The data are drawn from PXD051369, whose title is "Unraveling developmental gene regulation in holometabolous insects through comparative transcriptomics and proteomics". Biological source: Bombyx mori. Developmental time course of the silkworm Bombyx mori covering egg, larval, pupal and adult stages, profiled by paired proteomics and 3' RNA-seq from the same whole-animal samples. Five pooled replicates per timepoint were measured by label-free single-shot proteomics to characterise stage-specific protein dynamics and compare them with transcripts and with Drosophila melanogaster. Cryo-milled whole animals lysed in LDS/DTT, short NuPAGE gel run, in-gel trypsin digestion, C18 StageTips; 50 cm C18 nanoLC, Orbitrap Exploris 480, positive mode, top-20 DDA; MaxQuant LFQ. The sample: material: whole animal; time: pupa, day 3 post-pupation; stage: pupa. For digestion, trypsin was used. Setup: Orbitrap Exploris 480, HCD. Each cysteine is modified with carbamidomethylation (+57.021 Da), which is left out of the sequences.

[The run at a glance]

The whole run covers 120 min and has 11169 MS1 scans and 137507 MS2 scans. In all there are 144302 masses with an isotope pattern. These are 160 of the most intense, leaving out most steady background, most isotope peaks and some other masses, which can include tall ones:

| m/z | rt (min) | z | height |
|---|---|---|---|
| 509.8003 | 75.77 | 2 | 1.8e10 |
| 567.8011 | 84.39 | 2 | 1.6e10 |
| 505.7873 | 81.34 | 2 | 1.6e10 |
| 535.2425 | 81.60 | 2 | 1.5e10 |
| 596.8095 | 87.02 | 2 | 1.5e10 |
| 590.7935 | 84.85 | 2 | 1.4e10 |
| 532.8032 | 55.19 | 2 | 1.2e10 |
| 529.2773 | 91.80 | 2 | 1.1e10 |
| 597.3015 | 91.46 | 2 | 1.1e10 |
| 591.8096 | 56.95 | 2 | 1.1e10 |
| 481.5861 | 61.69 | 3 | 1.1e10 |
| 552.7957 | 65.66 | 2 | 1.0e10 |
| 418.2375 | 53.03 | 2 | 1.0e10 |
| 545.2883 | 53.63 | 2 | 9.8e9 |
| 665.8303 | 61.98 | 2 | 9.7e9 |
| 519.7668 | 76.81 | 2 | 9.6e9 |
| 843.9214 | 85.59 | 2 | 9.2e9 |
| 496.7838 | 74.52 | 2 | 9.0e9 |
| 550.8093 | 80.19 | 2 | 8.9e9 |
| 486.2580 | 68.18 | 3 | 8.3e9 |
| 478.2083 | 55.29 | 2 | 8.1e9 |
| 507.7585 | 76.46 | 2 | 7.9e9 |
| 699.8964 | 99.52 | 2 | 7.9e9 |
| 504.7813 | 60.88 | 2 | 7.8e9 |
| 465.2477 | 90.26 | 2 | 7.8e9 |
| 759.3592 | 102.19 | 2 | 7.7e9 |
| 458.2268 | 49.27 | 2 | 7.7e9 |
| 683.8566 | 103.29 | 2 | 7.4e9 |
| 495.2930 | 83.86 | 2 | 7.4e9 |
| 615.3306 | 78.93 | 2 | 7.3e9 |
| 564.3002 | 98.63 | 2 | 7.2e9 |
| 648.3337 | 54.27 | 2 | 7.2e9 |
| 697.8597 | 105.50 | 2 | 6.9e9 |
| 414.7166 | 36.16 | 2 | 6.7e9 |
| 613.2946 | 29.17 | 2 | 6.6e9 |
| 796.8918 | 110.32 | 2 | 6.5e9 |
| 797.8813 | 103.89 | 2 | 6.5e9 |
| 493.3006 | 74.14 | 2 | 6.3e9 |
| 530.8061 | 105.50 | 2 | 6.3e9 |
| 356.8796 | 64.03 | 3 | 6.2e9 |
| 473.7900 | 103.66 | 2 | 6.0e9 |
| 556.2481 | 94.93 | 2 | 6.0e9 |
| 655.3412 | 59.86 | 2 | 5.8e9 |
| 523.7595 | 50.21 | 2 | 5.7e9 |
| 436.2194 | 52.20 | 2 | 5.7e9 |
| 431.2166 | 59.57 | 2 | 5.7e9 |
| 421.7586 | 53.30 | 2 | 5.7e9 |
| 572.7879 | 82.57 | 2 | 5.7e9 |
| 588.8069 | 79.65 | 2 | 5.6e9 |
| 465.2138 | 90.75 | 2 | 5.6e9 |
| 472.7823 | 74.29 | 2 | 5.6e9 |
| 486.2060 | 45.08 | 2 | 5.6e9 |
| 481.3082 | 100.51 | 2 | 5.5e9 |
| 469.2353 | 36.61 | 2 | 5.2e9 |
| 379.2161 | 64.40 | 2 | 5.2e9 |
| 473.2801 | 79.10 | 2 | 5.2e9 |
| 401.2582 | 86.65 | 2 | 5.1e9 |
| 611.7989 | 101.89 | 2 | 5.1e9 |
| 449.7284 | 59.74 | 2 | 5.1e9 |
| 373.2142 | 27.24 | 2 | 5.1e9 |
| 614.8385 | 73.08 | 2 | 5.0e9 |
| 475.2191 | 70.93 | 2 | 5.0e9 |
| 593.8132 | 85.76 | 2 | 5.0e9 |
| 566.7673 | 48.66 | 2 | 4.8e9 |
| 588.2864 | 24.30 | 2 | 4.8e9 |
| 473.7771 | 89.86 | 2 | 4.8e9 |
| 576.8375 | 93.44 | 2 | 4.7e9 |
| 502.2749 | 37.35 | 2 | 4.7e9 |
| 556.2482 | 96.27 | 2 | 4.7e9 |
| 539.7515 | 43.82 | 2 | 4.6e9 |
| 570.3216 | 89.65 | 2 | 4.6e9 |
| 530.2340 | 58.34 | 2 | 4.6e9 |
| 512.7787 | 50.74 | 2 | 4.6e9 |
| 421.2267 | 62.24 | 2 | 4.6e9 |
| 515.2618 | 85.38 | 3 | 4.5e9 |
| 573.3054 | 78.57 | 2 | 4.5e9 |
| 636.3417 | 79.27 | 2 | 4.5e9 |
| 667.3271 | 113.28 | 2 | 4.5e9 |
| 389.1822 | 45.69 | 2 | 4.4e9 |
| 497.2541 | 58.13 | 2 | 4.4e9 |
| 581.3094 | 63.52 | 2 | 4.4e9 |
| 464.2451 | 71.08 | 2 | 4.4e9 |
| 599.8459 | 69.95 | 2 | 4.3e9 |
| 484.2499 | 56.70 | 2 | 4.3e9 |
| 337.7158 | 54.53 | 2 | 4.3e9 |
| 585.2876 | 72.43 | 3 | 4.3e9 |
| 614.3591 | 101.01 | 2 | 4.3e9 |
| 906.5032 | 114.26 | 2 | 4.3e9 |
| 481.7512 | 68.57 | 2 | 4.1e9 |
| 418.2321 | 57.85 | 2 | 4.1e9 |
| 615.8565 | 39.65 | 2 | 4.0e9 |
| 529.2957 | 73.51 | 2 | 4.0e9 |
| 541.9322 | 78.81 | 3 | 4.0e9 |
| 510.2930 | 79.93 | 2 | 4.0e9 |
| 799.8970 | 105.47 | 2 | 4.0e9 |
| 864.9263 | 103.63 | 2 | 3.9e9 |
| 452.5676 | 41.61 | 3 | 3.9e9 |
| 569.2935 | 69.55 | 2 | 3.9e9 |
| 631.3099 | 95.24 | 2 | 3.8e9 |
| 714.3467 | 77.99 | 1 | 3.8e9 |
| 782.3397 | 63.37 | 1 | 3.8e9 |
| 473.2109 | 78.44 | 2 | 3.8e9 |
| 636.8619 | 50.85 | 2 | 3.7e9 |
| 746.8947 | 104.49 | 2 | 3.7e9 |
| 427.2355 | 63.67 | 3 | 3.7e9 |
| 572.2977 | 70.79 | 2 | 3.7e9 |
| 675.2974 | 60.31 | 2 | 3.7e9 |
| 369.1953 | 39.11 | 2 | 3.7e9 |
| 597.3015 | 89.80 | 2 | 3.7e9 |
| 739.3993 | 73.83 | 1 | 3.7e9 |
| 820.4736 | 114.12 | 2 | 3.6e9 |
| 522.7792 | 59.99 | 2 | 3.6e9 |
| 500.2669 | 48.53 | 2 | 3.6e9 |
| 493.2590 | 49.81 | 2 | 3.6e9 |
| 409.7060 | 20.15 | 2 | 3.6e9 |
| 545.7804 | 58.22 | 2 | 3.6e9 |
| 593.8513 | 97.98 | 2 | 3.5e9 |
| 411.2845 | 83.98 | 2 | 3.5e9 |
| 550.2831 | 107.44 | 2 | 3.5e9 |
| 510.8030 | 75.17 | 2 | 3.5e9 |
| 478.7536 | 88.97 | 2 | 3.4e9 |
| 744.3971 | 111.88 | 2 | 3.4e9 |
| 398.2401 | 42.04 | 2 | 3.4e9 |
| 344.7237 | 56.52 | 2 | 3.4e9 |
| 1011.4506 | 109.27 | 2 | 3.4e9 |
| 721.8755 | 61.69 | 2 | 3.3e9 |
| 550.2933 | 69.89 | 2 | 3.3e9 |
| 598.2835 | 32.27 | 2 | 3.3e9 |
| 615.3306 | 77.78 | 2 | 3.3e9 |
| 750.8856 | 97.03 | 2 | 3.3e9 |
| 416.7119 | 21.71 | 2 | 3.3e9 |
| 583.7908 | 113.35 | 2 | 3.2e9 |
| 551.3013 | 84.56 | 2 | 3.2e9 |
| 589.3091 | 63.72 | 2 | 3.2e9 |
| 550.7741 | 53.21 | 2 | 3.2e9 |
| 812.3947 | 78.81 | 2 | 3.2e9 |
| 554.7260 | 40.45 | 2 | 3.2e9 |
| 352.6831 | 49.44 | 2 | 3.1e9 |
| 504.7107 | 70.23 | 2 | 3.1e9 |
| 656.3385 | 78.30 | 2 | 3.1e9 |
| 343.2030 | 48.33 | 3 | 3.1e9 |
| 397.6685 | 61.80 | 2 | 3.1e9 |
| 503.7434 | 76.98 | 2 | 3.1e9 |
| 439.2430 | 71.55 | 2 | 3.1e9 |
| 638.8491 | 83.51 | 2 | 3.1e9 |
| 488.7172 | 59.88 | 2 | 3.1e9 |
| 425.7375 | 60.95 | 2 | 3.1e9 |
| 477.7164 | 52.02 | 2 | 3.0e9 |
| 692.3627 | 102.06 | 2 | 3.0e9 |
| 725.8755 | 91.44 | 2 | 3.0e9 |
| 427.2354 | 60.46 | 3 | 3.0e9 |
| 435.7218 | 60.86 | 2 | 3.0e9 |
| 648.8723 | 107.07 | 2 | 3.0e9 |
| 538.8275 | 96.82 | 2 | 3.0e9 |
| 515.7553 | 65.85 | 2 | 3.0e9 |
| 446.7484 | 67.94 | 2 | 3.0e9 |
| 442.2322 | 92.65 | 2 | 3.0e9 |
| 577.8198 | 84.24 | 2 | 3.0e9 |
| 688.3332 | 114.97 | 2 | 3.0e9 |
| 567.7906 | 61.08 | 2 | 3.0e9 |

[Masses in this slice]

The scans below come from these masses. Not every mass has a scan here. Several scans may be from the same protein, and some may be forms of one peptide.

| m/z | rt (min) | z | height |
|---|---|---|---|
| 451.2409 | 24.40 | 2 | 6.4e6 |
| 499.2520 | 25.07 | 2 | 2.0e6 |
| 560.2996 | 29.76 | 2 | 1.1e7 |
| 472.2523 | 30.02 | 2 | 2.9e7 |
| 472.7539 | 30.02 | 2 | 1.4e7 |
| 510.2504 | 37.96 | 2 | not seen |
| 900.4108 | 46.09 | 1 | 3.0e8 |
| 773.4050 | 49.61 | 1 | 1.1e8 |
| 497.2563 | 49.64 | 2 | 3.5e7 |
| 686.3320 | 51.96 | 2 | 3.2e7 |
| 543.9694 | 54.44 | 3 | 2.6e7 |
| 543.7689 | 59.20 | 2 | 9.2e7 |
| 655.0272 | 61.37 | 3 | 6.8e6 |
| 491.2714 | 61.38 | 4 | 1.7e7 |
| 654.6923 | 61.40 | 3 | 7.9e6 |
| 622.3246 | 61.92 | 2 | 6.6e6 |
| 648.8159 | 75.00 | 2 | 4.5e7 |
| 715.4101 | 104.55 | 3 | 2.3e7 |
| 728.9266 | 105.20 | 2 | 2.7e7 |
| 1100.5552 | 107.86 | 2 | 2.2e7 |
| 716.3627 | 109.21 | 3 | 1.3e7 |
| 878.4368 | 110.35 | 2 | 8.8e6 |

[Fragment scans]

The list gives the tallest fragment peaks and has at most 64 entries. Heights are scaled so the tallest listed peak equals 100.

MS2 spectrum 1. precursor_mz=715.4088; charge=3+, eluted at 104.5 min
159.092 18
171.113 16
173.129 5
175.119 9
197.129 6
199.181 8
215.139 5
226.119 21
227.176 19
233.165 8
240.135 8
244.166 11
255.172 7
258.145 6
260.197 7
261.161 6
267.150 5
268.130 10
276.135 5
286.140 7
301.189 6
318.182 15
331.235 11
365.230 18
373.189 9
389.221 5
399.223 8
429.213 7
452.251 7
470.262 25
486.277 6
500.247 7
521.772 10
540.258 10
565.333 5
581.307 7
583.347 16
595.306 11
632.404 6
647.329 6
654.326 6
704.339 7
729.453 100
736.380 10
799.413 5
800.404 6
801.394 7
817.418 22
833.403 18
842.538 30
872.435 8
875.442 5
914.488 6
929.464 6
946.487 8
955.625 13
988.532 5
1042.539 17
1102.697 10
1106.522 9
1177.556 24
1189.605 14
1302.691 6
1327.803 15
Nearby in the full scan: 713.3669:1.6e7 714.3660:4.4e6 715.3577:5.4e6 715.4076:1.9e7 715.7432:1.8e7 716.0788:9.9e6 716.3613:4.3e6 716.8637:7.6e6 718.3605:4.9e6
Possible sequences:
* LGFAGNKEPQFIIPSTIAIK: near certain, 99%
Protein: Actin-related protein 3 (A0A8R1WLE4)
Peak identities: 171.113 = b2 | 197.129 = internal-TI-H2O | 199.181 = internal-II-CO | 215.139 = internal-TI | 226.119 = internal-PQ | 227.176 = internal-II | 233.165 = internal-FI-CO | 240.135 = internal-KE-H2O | 258.145 = internal-KE | 260.197 = y2 | 261.161 = internal-FI | 268.130 = internal-PST-H2O | 276.135 = internal-QF | 286.140 = internal-PST | 318.182 = b3 | 331.235 = y3 | 365.230 = y7 2+ | 373.189 = internal-PQF | 389.221 = b4 | 399.223 = internal-IPST | 429.213 = internal-GNKE | 470.262 = internal-PSTIA | 521.772 = b10 2+ | 583.347 = internal-PSTIAI | 595.306 = b11 2+ | 632.404 = y6 | 729.453 = y7 | 799.413 = b8-H2O | 800.404 = b8-NH3 | 817.418 = b8 | 842.538 = y8 | 955.625 = y9 | 1042.539 = b10 | 1102.697 = y10 | 1189.605 = b11 | 1302.691 = b12 | 1327.803 = y12

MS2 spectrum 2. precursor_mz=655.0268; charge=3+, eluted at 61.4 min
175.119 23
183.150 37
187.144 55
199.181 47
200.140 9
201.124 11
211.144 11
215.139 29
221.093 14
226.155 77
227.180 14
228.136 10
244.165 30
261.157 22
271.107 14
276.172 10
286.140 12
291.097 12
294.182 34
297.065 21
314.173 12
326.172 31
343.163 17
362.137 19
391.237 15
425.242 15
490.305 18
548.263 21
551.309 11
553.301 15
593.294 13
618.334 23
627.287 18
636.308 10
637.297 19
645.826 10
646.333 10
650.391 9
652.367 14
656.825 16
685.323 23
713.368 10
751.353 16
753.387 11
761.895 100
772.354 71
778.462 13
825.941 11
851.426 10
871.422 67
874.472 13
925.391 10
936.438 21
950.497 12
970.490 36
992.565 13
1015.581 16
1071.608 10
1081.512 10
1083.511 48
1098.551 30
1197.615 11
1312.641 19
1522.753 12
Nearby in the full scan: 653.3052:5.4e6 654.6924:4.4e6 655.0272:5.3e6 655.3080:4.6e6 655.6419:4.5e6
Possible sequences:
* ITPKPIDVQVVSHNMQR selected as M+1: near certain, 99%
Protein: Actin-related protein 3 (A0A8R1WLE4)
Peak identities: 175.119 = y1 | 183.150 = internal-PI-CO | 187.144 = a2 | 200.140 = internal-VQ-CO | 211.144 = internal-PI | 215.139 = b2 | 226.155 = internal-PK | 228.136 = internal-VQ | 294.182 = b3-H2O | 326.172 = internal-PID | 343.163 = y5 2+ | 425.242 = internal-PIDV | 548.263 = y4 | 553.301 = internal-PIDVQ | 650.391 = internal-PKPIDV | 652.367 = internal-PIDVQV | 656.825 = y11 2+ | 685.323 = y5 | 713.368 = y12 2+ | 753.387 = y13-NH3 2+ | 761.895 = y13 2+ | 772.354 = y6 | 825.941 = y14 2+ | 871.422 = y7 | 874.472 = y15 2+ | 970.490 = y8 | 1098.551 = y9 | 1197.615 = y10 | 1312.641 = y11

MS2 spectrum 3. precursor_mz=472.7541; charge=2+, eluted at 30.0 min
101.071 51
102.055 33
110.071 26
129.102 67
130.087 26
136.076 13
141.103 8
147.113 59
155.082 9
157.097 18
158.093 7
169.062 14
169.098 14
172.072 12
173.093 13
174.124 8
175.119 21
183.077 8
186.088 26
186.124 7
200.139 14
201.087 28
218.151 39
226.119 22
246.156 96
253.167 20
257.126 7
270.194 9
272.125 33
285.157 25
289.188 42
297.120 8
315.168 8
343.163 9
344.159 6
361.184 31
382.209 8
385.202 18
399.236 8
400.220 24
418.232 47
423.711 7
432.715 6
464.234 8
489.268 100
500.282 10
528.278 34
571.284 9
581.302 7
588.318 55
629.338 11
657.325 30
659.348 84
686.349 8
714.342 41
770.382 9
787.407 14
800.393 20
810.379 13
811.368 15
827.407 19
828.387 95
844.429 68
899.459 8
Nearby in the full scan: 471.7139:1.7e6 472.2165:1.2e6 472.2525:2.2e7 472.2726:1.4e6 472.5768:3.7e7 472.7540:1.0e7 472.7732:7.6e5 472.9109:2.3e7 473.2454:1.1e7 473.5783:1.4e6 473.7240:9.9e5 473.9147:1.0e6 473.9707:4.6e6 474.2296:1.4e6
Possible sequences:
* VGQANIDAR selected as M+1: near certain, 99%
Protein: Laminin subunit gamma-1 (A0A8R2ALQ3)
Peak identities: 101.071 = immonium Q | 129.102 = a2 | 157.097 = b2 | 158.093 = y1-NH3 | 175.119 = y1 | 246.156 = y2 | 257.126 = internal-GQA | 285.157 = b3 | 343.163 = internal-NID | 344.159 = y3-NH3 | 361.184 = y3 | 385.202 = y7-H2O 2+ | 571.284 = y5-NH3 | 659.348 = y6 | 770.382 = y7-NH3 | 787.407 = y7 | 827.407 = y8-NH3 | 844.429 = y8

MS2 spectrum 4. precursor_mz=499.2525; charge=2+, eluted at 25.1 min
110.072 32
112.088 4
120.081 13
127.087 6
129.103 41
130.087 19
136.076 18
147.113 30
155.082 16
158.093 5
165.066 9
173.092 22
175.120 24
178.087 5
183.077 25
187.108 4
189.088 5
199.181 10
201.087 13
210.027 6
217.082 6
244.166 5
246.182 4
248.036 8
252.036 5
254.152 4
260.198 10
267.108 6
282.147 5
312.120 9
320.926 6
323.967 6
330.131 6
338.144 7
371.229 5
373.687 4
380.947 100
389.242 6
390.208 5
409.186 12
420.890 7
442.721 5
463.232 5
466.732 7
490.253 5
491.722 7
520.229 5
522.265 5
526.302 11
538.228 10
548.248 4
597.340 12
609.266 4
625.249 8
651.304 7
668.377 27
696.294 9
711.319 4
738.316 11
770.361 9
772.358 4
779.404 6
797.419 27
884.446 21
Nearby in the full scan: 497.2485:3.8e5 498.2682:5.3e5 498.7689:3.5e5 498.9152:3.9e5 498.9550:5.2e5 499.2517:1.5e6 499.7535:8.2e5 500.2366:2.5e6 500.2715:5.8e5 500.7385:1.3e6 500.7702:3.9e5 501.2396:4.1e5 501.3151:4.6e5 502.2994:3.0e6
Possible sequences:
* [Acetyl]-ASEAAHEIK: very likely, 85%
Protein: Laminin subunit gamma-1 (A0A8R2ALQ3)
Peak identities: 110.072 = immonium H | 129.103 = y1-H2O | 130.087 = y1-NH3 | 147.113 = y1 | 173.092 = a2 | 183.077 = b2-H2O | 189.088 = internal-SE-CO | 201.087 = b2 | 217.082 = internal-SE | 260.198 = y2 | 267.108 = internal-HE | 312.120 = b3-H2O | 330.131 = b3 | 371.229 = y3-H2O | 389.242 = y3 | 390.208 = y7-H2O 2+ | 409.186 = internal-EAAH | 490.253 = precursor-H2O 2+ | 526.302 = y4 | 597.340 = y5 | 609.266 = b6 | 668.377 = y6 | 738.316 = b7 | 779.404 = y7-H2O | 797.419 = y7 | 884.446 = y8

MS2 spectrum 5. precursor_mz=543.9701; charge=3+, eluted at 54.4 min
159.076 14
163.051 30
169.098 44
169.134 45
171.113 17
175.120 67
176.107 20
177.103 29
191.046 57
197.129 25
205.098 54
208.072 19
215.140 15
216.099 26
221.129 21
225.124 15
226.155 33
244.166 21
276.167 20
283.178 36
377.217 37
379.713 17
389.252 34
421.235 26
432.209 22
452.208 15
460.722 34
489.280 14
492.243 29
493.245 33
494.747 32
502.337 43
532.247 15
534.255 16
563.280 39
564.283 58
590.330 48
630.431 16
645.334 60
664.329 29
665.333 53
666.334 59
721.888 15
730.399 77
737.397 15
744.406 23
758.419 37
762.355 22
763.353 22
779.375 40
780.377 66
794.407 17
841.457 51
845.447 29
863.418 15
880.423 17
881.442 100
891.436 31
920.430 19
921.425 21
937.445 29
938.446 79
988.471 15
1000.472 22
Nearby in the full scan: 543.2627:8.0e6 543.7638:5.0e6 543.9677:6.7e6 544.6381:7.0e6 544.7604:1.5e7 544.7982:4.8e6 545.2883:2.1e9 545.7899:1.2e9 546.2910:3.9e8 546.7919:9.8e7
Possible sequences:
* AVNLRDESDKLITR: very likely, 90%
Protein: Laminin subunit gamma-1 (A0A8R2ALQ3)
Peak identities: 171.113 = b2 | 175.120 = y1 | 276.167 = y2 | 389.252 = y3 | 502.337 = y4 | 630.431 = y5 | 721.888 = y12-NH3 2+ | 730.399 = y12 2+ | 1000.472 = b9

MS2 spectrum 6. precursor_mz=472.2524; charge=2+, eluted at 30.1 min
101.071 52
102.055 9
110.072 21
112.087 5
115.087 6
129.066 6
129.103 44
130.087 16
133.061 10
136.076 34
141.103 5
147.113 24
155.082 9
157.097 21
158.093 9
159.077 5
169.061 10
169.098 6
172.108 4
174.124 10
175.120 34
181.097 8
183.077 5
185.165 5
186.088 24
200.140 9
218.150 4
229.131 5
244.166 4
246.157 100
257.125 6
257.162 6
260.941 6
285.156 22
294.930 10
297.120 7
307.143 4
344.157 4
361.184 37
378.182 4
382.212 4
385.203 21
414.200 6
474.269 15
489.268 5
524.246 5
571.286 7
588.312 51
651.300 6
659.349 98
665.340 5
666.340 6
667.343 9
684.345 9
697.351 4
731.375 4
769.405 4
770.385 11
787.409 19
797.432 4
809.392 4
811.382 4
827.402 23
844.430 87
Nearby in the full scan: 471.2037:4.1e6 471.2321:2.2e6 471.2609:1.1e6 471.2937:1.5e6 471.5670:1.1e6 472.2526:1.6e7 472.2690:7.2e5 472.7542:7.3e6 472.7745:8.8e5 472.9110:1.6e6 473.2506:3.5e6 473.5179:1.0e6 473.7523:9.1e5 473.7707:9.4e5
Possible sequences:
* VGQANIDAR: near certain, 99%
Protein: Laminin subunit gamma-1 (A0A8R2ALQ3)
Peak identities: 101.071 = immonium Q | 112.087 = immonium R-NH3 | 129.103 = a2 | 157.097 = b2 | 158.093 = y1-NH3 | 175.120 = y1 | 186.088 = internal-GQ | 229.131 = y2-NH3 | 246.157 = y2 | 257.125 = internal-GQA | 257.162 = a3 | 285.156 = b3 | 344.157 = y3-NH3 | 361.184 = y3 | 385.203 = y7-H2O 2+ | 414.200 = internal-ANID | 474.269 = y4 | 571.286 = y5-NH3 | 588.312 = y5 | 659.349 = y6 | 769.405 = y7-H2O | 770.385 = y7-NH3 | 787.409 = y7 | 827.402 = y8-NH3 | 844.430 = y8

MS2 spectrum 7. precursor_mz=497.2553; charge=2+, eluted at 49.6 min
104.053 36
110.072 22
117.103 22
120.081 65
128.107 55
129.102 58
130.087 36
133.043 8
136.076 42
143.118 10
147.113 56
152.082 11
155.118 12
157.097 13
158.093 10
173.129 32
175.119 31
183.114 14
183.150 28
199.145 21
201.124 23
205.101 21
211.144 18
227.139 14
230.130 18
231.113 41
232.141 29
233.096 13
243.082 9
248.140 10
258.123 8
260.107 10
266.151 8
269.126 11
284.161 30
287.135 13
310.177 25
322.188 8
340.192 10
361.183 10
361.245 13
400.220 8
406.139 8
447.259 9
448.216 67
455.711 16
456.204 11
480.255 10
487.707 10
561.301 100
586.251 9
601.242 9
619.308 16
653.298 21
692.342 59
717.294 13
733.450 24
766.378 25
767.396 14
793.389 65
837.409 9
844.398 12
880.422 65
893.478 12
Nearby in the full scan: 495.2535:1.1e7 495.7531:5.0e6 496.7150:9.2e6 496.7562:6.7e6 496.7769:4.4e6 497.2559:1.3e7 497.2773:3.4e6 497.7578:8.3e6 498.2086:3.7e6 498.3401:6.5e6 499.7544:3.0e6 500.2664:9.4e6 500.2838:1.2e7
Possible sequences:
* LSTMLSEGR: near certain, 99%
Protein: Actin-related protein 3 (A0A8R1WLE4)
Peak identities: 104.053 = immonium M | 158.093 = y1-NH3 | 173.129 = a2 | 175.119 = y1 | 183.114 = b2-H2O | 201.124 = b2 | 232.141 = y2 | 284.161 = b3-H2O | 361.183 = y3 | 448.216 = y4 | 561.301 = y5 | 692.342 = y6 | 793.389 = y7 | 880.422 = y8

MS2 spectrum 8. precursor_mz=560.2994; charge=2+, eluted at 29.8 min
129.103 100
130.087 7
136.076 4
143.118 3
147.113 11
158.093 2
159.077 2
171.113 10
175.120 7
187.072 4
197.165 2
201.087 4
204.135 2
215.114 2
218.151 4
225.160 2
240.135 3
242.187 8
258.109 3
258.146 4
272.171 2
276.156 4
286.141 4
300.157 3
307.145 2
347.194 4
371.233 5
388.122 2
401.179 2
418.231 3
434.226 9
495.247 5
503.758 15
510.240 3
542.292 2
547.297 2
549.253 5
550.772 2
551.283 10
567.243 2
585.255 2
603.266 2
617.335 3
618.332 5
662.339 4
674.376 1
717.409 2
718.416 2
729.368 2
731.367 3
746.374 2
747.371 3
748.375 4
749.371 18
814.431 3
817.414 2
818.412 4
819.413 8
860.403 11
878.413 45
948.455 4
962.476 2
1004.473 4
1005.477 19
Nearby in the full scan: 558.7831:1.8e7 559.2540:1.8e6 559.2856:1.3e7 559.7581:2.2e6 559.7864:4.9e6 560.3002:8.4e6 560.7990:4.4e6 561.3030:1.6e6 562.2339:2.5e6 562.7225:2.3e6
Possible sequences:
* LKESLDSAEK: near certain, 99%
Protein: Laminin subunit gamma-1 (A0A8R2ALQ3)
Peak identities: 129.103 = y1-H2O | 130.087 = y1-NH3 | 147.113 = y1 | 159.077 = internal-SA | 201.087 = internal-AE | 225.160 = b2-NH3 | 242.187 = b2 | 258.146 = y2-H2O | 276.156 = y2 | 347.194 = y3 | 371.233 = b3 | 434.226 = y4 | 495.247 = y9-NH3 2+ | 503.758 = y9 2+ | 549.253 = y5 | 662.339 = y6 | 749.371 = y7 | 860.403 = y8-H2O | 878.413 = y8

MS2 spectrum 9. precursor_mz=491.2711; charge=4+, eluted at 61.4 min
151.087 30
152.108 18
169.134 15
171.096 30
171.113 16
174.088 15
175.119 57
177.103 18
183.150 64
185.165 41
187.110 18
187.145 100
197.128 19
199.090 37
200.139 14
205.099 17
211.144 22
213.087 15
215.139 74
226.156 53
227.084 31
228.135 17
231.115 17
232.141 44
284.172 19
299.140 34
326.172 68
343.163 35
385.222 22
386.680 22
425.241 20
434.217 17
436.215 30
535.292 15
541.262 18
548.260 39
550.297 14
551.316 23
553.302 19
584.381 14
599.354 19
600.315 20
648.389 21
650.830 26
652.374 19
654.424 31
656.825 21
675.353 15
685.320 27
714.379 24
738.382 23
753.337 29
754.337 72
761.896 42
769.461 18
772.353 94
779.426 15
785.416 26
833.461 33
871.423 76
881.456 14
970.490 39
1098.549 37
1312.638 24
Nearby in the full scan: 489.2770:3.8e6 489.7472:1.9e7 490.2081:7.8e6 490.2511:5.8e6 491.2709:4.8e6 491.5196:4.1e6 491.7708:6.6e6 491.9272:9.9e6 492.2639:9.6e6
Possible sequences:
* ITPKPIDVQVVSHNMQR: near certain, 99%
Protein: Actin-related protein 3 (A0A8R1WLE4)
Peak identities: 175.119 = y1 | 183.150 = internal-PI-CO | 187.145 = a2 | 197.128 = b2-H2O | 200.139 = internal-VQ-CO | 211.144 = internal-PI | 215.139 = b2 | 226.156 = internal-PK | 228.135 = internal-VQ | 326.172 = internal-PID | 343.163 = y5 2+ | 386.680 = y6 2+ | 425.241 = internal-PIDV | 434.217 = y3 | 436.215 = y7 2+ | 541.262 = y9-NH3 2+ | 548.260 = y4 | 551.316 = internal-PKPID | 553.302 = internal-PIDVQ | 656.825 = y11 2+ | 685.320 = y5 | 754.337 = y6-H2O | 761.896 = y13 2+ | 772.353 = y6 | 871.423 = y7 | 970.490 = y8 | 1098.549 = y9 | 1312.638 = y11

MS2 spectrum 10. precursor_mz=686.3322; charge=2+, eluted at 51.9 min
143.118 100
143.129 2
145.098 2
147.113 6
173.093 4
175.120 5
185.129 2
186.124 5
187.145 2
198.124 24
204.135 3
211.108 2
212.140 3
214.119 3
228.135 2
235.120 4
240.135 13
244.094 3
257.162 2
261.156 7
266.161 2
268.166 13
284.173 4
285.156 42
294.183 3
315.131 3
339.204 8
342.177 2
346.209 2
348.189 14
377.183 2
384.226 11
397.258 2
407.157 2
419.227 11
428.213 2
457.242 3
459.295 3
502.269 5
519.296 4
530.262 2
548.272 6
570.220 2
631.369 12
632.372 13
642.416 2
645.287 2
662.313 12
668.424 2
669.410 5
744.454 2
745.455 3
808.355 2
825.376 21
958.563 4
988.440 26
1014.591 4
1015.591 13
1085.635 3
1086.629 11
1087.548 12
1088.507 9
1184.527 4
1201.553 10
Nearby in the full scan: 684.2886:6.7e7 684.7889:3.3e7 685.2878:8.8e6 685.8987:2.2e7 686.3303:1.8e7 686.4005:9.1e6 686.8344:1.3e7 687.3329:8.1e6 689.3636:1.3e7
Possible sequences: none found

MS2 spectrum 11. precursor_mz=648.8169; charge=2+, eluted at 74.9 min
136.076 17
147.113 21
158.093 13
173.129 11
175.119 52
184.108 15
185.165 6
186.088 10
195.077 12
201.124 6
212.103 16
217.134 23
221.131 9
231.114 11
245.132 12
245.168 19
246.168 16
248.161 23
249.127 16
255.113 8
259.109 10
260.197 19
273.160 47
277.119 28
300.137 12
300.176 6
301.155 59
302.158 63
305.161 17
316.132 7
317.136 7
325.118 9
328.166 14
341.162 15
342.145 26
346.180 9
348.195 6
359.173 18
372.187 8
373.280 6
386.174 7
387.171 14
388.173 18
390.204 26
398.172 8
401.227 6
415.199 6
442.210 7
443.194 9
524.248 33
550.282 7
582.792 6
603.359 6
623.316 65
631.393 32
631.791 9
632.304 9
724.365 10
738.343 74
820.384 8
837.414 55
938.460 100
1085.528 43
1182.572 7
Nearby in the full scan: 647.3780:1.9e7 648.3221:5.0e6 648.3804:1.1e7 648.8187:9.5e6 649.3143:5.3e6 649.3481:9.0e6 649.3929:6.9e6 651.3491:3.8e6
Possible sequences:
* NPFTVDVGYER: near certain, 99%
Protein: Actin-related protein 3 (A0A8R1WLE4)
Peak identities: 136.076 = immonium Y | 158.093 = y1-NH3 | 173.129 = internal-TV-CO | 175.119 = y1 | 184.108 = a2 | 195.077 = b2-NH3 | 201.124 = internal-TV | 212.103 = b2 | 328.166 = internal-PFT-H2O | 341.162 = b3-H2O | 342.145 = b3-NH3 | 346.180 = internal-PFT | 348.195 = internal-FTV | 359.173 = b3 | 442.210 = b4-H2O | 443.194 = b4-NH3 | 524.248 = y4 | 582.792 = y10-H2O 2+ | 623.316 = y5 | 738.343 = y6 | 820.384 = y7-NH3 | 837.414 = y7 | 938.460 = y8 | 1085.528 = y9 | 1182.572 = y10

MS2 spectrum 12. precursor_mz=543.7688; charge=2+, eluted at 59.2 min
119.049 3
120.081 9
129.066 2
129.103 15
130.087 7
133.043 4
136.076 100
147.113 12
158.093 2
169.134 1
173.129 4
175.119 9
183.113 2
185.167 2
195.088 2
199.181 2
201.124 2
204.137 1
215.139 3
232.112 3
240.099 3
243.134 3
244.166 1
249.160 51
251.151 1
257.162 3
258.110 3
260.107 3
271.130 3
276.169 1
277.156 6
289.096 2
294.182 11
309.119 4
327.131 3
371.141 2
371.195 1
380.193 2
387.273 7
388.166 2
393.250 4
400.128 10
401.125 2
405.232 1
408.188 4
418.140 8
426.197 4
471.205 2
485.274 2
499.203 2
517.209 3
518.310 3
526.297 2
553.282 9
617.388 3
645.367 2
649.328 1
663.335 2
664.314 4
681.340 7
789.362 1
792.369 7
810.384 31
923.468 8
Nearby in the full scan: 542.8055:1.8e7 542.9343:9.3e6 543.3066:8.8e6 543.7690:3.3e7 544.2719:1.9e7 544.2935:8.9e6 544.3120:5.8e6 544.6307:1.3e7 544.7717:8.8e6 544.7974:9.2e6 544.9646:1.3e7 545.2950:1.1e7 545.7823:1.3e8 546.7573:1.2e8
Possible sequences:
* YIEQCVFK: near certain, 99%
Protein: Actin-related protein 3 (A0A8R1WLE4)
Peak identities: 120.081 = immonium F | 129.103 = y1-H2O | 130.087 = y1-NH3 | 133.043 = immonium C(cam) | 136.076 = immonium Y | 147.113 = y1 | 215.139 = internal-IE-CO | 232.112 = internal-CV-CO | 240.099 = internal-EQ-H2O | 243.134 = internal-IE | 249.160 = a2 | 258.110 = internal-EQ | 260.107 = internal-CV | 276.169 = y2-H2O | 277.156 = b2 | 289.096 = internal-QC | 294.182 = y2 | 371.195 = internal-IEQ | 388.166 = internal-QCV | 393.250 = y3 | 400.128 = internal-EQC-H2O | 418.140 = internal-EQC | 517.209 = internal-EQCV | 553.282 = y4 | 664.314 = y5-NH3 | 681.340 = y5 | 792.369 = y6-H2O | 810.384 = y6 | 923.468 = y7

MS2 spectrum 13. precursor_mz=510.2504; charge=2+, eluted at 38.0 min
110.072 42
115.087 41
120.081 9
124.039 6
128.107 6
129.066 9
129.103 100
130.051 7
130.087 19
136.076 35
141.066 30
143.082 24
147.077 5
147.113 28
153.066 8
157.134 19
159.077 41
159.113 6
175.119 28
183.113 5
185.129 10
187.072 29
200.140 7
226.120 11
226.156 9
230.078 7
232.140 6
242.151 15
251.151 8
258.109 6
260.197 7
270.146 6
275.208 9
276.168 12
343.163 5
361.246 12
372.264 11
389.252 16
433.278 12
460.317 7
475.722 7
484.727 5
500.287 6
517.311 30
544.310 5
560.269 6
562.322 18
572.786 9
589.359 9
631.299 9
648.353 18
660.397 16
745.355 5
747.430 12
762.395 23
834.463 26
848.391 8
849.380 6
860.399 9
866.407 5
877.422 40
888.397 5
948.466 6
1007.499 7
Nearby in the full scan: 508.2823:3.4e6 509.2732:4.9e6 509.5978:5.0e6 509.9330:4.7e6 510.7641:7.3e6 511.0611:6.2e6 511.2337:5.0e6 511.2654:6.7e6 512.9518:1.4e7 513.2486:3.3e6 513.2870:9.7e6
Possible sequences:
* AADNMQLTR: near certain, 99%
Protein: Laminin subunit gamma-1 (A0A8R2ALQ3)
Peak identities: 115.087 = a2 | 143.082 = b2 | 175.119 = y1 | 258.109 = b3 | 276.168 = y2 | 389.252 = y3 | 500.287 = y4-NH3 | 517.311 = y4 | 648.353 = y5 | 762.395 = y6 | 860.399 = y7-NH3 | 877.422 = y7 | 948.466 = y8

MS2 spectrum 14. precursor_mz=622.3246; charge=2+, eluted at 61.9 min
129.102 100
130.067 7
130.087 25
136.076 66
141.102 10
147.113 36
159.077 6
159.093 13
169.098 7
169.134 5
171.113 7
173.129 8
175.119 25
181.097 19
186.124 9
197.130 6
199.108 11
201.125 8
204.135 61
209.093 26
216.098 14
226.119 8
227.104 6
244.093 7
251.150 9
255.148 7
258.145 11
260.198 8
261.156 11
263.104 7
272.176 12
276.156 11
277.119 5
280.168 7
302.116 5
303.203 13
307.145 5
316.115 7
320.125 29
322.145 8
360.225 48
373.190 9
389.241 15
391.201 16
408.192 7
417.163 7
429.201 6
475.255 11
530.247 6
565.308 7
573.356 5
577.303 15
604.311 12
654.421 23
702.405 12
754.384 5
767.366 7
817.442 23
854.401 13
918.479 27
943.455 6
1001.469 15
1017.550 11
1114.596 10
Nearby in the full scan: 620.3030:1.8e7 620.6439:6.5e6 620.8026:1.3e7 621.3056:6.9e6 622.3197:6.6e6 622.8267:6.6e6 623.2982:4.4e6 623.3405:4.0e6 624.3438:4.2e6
Possible sequences:
* EPVTDEALLEK: near certain, 99%
Protein: CRAL-TRIO domain-containing protein (A0A8R1WN28)
Peak identities: 129.102 = y1-H2O | 130.087 = y1-NH3 | 147.113 = y1 | 199.108 = a2 | 209.093 = b2-H2O | 227.104 = b2 | 258.145 = y2-H2O | 276.156 = y2 | 316.115 = internal-DEA | 389.241 = y3 | 417.163 = internal-TDEA | 429.201 = internal-DEAL | 702.405 = y6 | 918.479 = y8 | 1017.550 = y9 | 1114.596 = y10

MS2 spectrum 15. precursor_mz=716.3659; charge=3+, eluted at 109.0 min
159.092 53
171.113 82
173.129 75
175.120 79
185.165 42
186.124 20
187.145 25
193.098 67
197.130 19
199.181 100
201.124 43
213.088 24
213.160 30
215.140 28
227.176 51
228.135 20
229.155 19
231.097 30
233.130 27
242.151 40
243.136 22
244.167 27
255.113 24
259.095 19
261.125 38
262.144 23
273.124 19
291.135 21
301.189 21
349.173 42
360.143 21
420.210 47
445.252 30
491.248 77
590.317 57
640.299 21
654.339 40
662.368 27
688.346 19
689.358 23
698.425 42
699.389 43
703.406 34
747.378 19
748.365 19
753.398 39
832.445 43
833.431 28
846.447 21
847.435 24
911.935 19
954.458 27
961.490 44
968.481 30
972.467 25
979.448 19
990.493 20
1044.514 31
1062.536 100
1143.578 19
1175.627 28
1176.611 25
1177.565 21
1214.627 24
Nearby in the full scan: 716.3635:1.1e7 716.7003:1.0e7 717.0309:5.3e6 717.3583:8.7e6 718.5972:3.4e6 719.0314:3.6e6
Possible sequences:
* VAAAEESINSITEELVAASDK: near certain, 99%
Protein: Laminin subunit gamma-1 (A0A8R2ALQ3)
Peak identities: 171.113 = b2 | 242.151 = b3 | 262.144 = y2 | 349.173 = y3 | 360.143 = internal-TEE | 420.210 = y4 | 491.248 = y5 | 590.317 = y6 | 640.299 = b7-H2O | 703.406 = y7 | 832.445 = y8 | 954.458 = b10-H2O | 961.490 = y9 | 972.467 = b10 | 1062.536 = y10 | 1175.627 = y11

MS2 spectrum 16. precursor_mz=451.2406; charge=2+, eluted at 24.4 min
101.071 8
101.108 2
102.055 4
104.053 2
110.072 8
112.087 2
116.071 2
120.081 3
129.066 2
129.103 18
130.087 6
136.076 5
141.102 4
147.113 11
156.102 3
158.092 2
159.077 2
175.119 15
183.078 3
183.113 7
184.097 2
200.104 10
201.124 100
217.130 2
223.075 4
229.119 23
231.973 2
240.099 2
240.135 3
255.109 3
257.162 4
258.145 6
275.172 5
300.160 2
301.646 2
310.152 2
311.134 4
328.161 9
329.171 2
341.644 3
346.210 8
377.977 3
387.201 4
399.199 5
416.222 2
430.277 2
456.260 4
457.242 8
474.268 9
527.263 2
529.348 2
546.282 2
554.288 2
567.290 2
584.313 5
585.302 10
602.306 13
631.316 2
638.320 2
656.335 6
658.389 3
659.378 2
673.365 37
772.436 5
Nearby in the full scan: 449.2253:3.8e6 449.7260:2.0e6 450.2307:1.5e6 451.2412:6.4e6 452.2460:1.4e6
Possible sequences:
* DLAQQAQK: near certain, 99%
Protein: Laminin subunit gamma-1 (A0A8R2ALQ3)
Peak identities: 101.071 = immonium Q | 101.108 = immonium K | 129.103 = y1-H2O | 130.087 = y1-NH3 | 147.113 = y1 | 200.104 = internal-AQ | 201.124 = a2 | 229.119 = b2 | 257.162 = y2-H2O | 258.145 = y2-NH3 | 275.172 = y2 | 300.160 = b3 | 328.161 = internal-AQQ | 346.210 = y3 | 399.199 = internal-AQQA | 456.260 = y4-H2O | 457.242 = y4-NH3 | 474.268 = y4 | 585.302 = y5-NH3 | 656.335 = y6-NH3 | 673.365 = y6

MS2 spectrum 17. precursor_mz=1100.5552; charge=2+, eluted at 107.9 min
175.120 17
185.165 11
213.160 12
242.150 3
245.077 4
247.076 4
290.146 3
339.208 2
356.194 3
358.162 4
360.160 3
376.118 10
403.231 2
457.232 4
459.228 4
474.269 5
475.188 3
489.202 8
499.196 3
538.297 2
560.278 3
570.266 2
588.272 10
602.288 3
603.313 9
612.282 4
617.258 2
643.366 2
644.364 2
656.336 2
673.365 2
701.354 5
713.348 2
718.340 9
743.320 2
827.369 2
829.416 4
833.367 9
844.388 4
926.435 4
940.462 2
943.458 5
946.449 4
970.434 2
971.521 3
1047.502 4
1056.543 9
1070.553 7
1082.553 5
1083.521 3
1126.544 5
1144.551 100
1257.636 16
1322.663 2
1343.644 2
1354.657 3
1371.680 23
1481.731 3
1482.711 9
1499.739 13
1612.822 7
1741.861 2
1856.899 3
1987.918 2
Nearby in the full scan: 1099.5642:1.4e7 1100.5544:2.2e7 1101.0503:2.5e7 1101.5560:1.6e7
Possible sequences:
* VIMDELQNLPTLDDEALDR: very likely, 90%
Protein: Laminin subunit gamma-1 (A0A8R2ALQ3)
Peak identities: 175.120 = y1 | 185.165 = a2 | 213.160 = b2 | 242.150 = internal-LQ | 245.077 = internal-DE | 247.076 = internal-MD | 290.146 = y2 | 356.194 = internal-LQN | 358.162 = internal-DEL | 360.160 = internal-IMD | 376.118 = internal-MDE | 403.231 = y3 | 459.228 = b4 | 474.269 = y4 | 489.202 = internal-IMDE | 560.278 = a5 | 570.266 = b5-H2O | 588.272 = b5 | 603.313 = y5 | 673.365 = a6 | 701.354 = b6 | 718.340 = y6 | 829.416 = b7 | 833.367 = y7 | 926.435 = b8-NH3 | 943.458 = b8 | 946.449 = y8 | 1047.502 = y9 | 1056.543 = b9 | 1126.544 = y10-H2O | 1144.551 = y10 | 1257.636 = y11 | 1354.657 = y12-NH3 | 1371.680 = y12 | 1481.731 = y13-H2O | 1482.711 = y13-NH3 | 1499.739 = y13 | 1612.822 = y14 | 1741.861 = y15 | 1856.899 = y16 | 1987.918 = y17

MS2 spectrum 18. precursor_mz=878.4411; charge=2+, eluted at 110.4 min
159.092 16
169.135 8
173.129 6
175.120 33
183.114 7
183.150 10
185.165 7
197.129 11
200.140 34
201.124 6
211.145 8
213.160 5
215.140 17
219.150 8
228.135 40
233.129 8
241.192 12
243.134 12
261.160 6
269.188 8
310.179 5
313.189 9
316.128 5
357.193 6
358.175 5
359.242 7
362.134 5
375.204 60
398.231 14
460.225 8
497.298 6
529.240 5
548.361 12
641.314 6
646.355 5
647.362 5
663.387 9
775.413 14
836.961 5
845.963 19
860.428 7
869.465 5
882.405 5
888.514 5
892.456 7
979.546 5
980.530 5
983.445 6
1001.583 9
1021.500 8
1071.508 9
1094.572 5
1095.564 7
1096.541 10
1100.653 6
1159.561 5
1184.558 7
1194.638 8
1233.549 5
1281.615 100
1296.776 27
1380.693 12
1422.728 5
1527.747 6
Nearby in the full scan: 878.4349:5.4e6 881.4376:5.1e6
Possible sequences:
* NLFVPYENDDFLIR selected as M+1: near certain, 99%
Protein: CRAL-TRIO domain-containing protein (A0A8R1WN28)
Peak identities: 169.135 = internal-VP-CO | 175.120 = y1 | 197.129 = internal-VP | 200.140 = a2 | 228.135 = b2 | 261.160 = internal-LF | 357.193 = b3-H2O | 358.175 = b3-NH3 | 375.204 = b3 | 548.361 = y4 | 641.314 = y10 2+ | 646.355 = y5-NH3 | 647.362 = y5-NH3 13C | 663.387 = y5 | 892.456 = y7 | 1021.500 = y8 | 1184.558 = y9 | 1281.615 = y10 | 1380.693 = y11 | 1527.747 = y12

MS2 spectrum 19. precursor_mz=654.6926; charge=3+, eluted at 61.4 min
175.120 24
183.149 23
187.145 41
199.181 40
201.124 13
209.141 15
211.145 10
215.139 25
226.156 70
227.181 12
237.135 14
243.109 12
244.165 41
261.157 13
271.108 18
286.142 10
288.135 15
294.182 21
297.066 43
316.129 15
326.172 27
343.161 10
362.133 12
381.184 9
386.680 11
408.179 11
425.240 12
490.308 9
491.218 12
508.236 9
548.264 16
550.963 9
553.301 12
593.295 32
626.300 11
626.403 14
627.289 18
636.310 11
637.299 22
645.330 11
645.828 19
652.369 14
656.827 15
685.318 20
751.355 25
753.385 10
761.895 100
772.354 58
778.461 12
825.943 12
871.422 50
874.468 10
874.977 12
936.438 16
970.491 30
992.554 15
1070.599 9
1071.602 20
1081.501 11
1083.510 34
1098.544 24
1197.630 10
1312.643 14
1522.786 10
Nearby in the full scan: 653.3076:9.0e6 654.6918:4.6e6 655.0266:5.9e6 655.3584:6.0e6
Same neutral mass as scan 9, in a different charge state and at about the same time. Shared peaks include scan 9's y6, y6 2+, y7, y8, y9, y11, y11 2+ and y13 2+.
Possible sequences:
* ITPKPIDVQVVSHNMQR: near certain, 99%
Protein: Actin-related protein 3 (A0A8R1WLE4)
Peak identities: 175.120 = y1 | 183.149 = internal-PI-CO | 187.145 = a2 | 211.145 = internal-PI | 215.139 = b2 | 226.156 = internal-PK | 294.182 = b3-H2O | 326.172 = internal-PID | 343.161 = y5 2+ | 386.680 = y6 2+ | 425.240 = internal-PIDV | 548.264 = y4 | 550.963 = y14 3+ | 553.301 = internal-PIDVQ | 652.369 = internal-PIDVQV | 656.827 = y11 2+ | 685.318 = y5 | 753.385 = y13-NH3 2+ | 761.895 = y13 2+ | 772.354 = y6 | 825.943 = y14 2+ | 871.422 = y7 | 874.468 = y15 2+ | 874.977 = y15 2+ 13C | 970.491 = y8 | 1098.544 = y9 | 1197.630 = y10 | 1312.643 = y11 | 1522.786 = y13

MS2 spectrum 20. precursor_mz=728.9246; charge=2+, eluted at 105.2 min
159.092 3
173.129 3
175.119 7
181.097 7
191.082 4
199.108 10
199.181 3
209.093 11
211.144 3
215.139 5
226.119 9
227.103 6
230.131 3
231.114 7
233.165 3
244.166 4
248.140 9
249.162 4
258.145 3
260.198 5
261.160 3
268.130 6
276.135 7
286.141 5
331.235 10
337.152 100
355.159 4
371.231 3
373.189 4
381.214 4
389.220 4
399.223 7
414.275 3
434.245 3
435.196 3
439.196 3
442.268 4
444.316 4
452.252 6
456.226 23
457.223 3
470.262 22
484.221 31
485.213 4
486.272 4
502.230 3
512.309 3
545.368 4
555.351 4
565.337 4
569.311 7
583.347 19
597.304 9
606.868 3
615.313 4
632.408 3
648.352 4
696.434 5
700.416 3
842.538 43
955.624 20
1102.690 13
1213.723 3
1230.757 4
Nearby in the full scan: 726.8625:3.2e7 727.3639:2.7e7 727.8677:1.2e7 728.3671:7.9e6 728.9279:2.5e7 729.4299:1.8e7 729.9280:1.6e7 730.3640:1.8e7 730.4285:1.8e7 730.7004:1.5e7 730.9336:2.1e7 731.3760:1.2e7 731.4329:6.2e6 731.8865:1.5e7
Against scan 1, the neutral mass is about 687.37 Da lighter. Shared peaks include that scan's y2, y3, y6, y8, y9 and y10. Moved by the same mass: that scan's b10 to 355.159 (b3 here), b11 to 502.230 (b4 here), b12 to 615.313 (b5 here).
Possible sequences:
* EPQFIIPSTIAIK: near certain, 99%
Protein: Actin-related protein 3 (A0A8R1WLE4)
Peak identities: 199.108 = a2 | 209.093 = b2-H2O | 211.144 = internal-IP | 215.139 = internal-TI | 226.119 = internal-PQ | 227.103 = b2 | 233.165 = internal-FI-CO | 248.140 = internal-QF-CO | 260.198 = y2 | 261.160 = internal-FI | 268.130 = internal-PST-H2O | 276.135 = internal-QF | 286.141 = internal-PST | 331.235 = y3 | 337.152 = b3-H2O | 355.159 = b3 | 373.189 = internal-PQF | 389.220 = internal-QFI | 399.223 = internal-IPST | 444.316 = y4 | 470.262 = internal-PSTIA | 484.221 = b4-H2O | 486.272 = internal-PQFI | 502.230 = b4 | 545.368 = y5 | 583.347 = internal-PSTIAI | 597.304 = b5-H2O | 606.868 = y11-H2O 2+ | 615.313 = b5 | 632.408 = y6 | 842.538 = y8 | 955.624 = y9 | 1102.690 = y10 | 1213.723 = y11-NH3 | 1230.757 = y11

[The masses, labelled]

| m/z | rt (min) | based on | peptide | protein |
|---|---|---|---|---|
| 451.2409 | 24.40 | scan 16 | DLAQQAQK | Laminin subunit gamma-1 (A0A8R2ALQ3) |
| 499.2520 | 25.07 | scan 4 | [Acetyl]-ASEAAHEIK | Laminin subunit gamma-1 (A0A8R2ALQ3) |
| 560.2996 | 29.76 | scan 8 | LKESLDSAEK | Laminin subunit gamma-1 (A0A8R2ALQ3) |
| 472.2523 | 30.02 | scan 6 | VGQANIDAR | Laminin subunit gamma-1 (A0A8R2ALQ3) |
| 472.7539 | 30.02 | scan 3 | VGQANIDAR selected as M+1 | Laminin subunit gamma-1 (A0A8R2ALQ3) |
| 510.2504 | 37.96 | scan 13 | AADNMQLTR | Laminin subunit gamma-1 (A0A8R2ALQ3) |
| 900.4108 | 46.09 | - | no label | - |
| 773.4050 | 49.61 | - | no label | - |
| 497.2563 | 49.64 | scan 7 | LSTMLSEGR | Actin-related protein 3 (A0A8R1WLE4) |
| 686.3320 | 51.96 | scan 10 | no label | - |
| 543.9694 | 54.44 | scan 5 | AVNLRDESDKLITR | Laminin subunit gamma-1 (A0A8R2ALQ3) |
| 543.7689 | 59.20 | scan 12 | YIEQCVFK | Actin-related protein 3 (A0A8R1WLE4) |
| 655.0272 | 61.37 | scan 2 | ITPKPIDVQVVSHNMQR selected as M+1 | Actin-related protein 3 (A0A8R1WLE4) |
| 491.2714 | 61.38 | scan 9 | ITPKPIDVQVVSHNMQR | Actin-related protein 3 (A0A8R1WLE4) |
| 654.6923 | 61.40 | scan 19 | ITPKPIDVQVVSHNMQR | Actin-related protein 3 (A0A8R1WLE4) |
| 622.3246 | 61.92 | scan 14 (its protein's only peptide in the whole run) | EPVTDEALLEK | CRAL-TRIO domain-containing protein (A0A8R1WN28) (rests on one peptide) |
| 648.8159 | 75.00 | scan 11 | NPFTVDVGYER | Actin-related protein 3 (A0A8R1WLE4) |
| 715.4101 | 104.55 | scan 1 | LGFAGNKEPQFIIPSTIAIK | Actin-related protein 3 (A0A8R1WLE4) |
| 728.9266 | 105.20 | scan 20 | EPQFIIPSTIAIK | Actin-related protein 3 (A0A8R1WLE4) |
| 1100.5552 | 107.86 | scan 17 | VIMDELQNLPTLDDEALDR | Laminin subunit gamma-1 (A0A8R2ALQ3) |
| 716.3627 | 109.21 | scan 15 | VAAAEESINSITEELVAASDK | Laminin subunit gamma-1 (A0A8R2ALQ3) |
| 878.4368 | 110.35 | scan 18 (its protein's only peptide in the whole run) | NLFVPYENDDFLIR selected as M+1 | CRAL-TRIO domain-containing protein (A0A8R1WN28) (rests on one peptide) |

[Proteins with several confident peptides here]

- Scans 1, 2, 7, 9, 11, 12, 19 and 20: 6 peptides of Actin-related protein 3 (A0A8R1WLE4). These scans cover residues 19-38, 92-99, 265-275 and 349-374 of its 418 residues.
- Scans 3, 4, 5, 6, 8, 13, 15, 16 and 17: 8 peptides of Laminin subunit gamma-1 (A0A8R2ALQ3). These scans cover residues 1413-1433, 1439-1446, 1452-1460, 1470-1483, 1498-1506, 1512-1520 and 1535-1563 of its 1635 residues.
- Scans 14 and 18: 2 peptides of CRAL-TRIO domain-containing protein (A0A8R1WN28). These scans cover residues 25-35 and 63-76 of its 309 residues.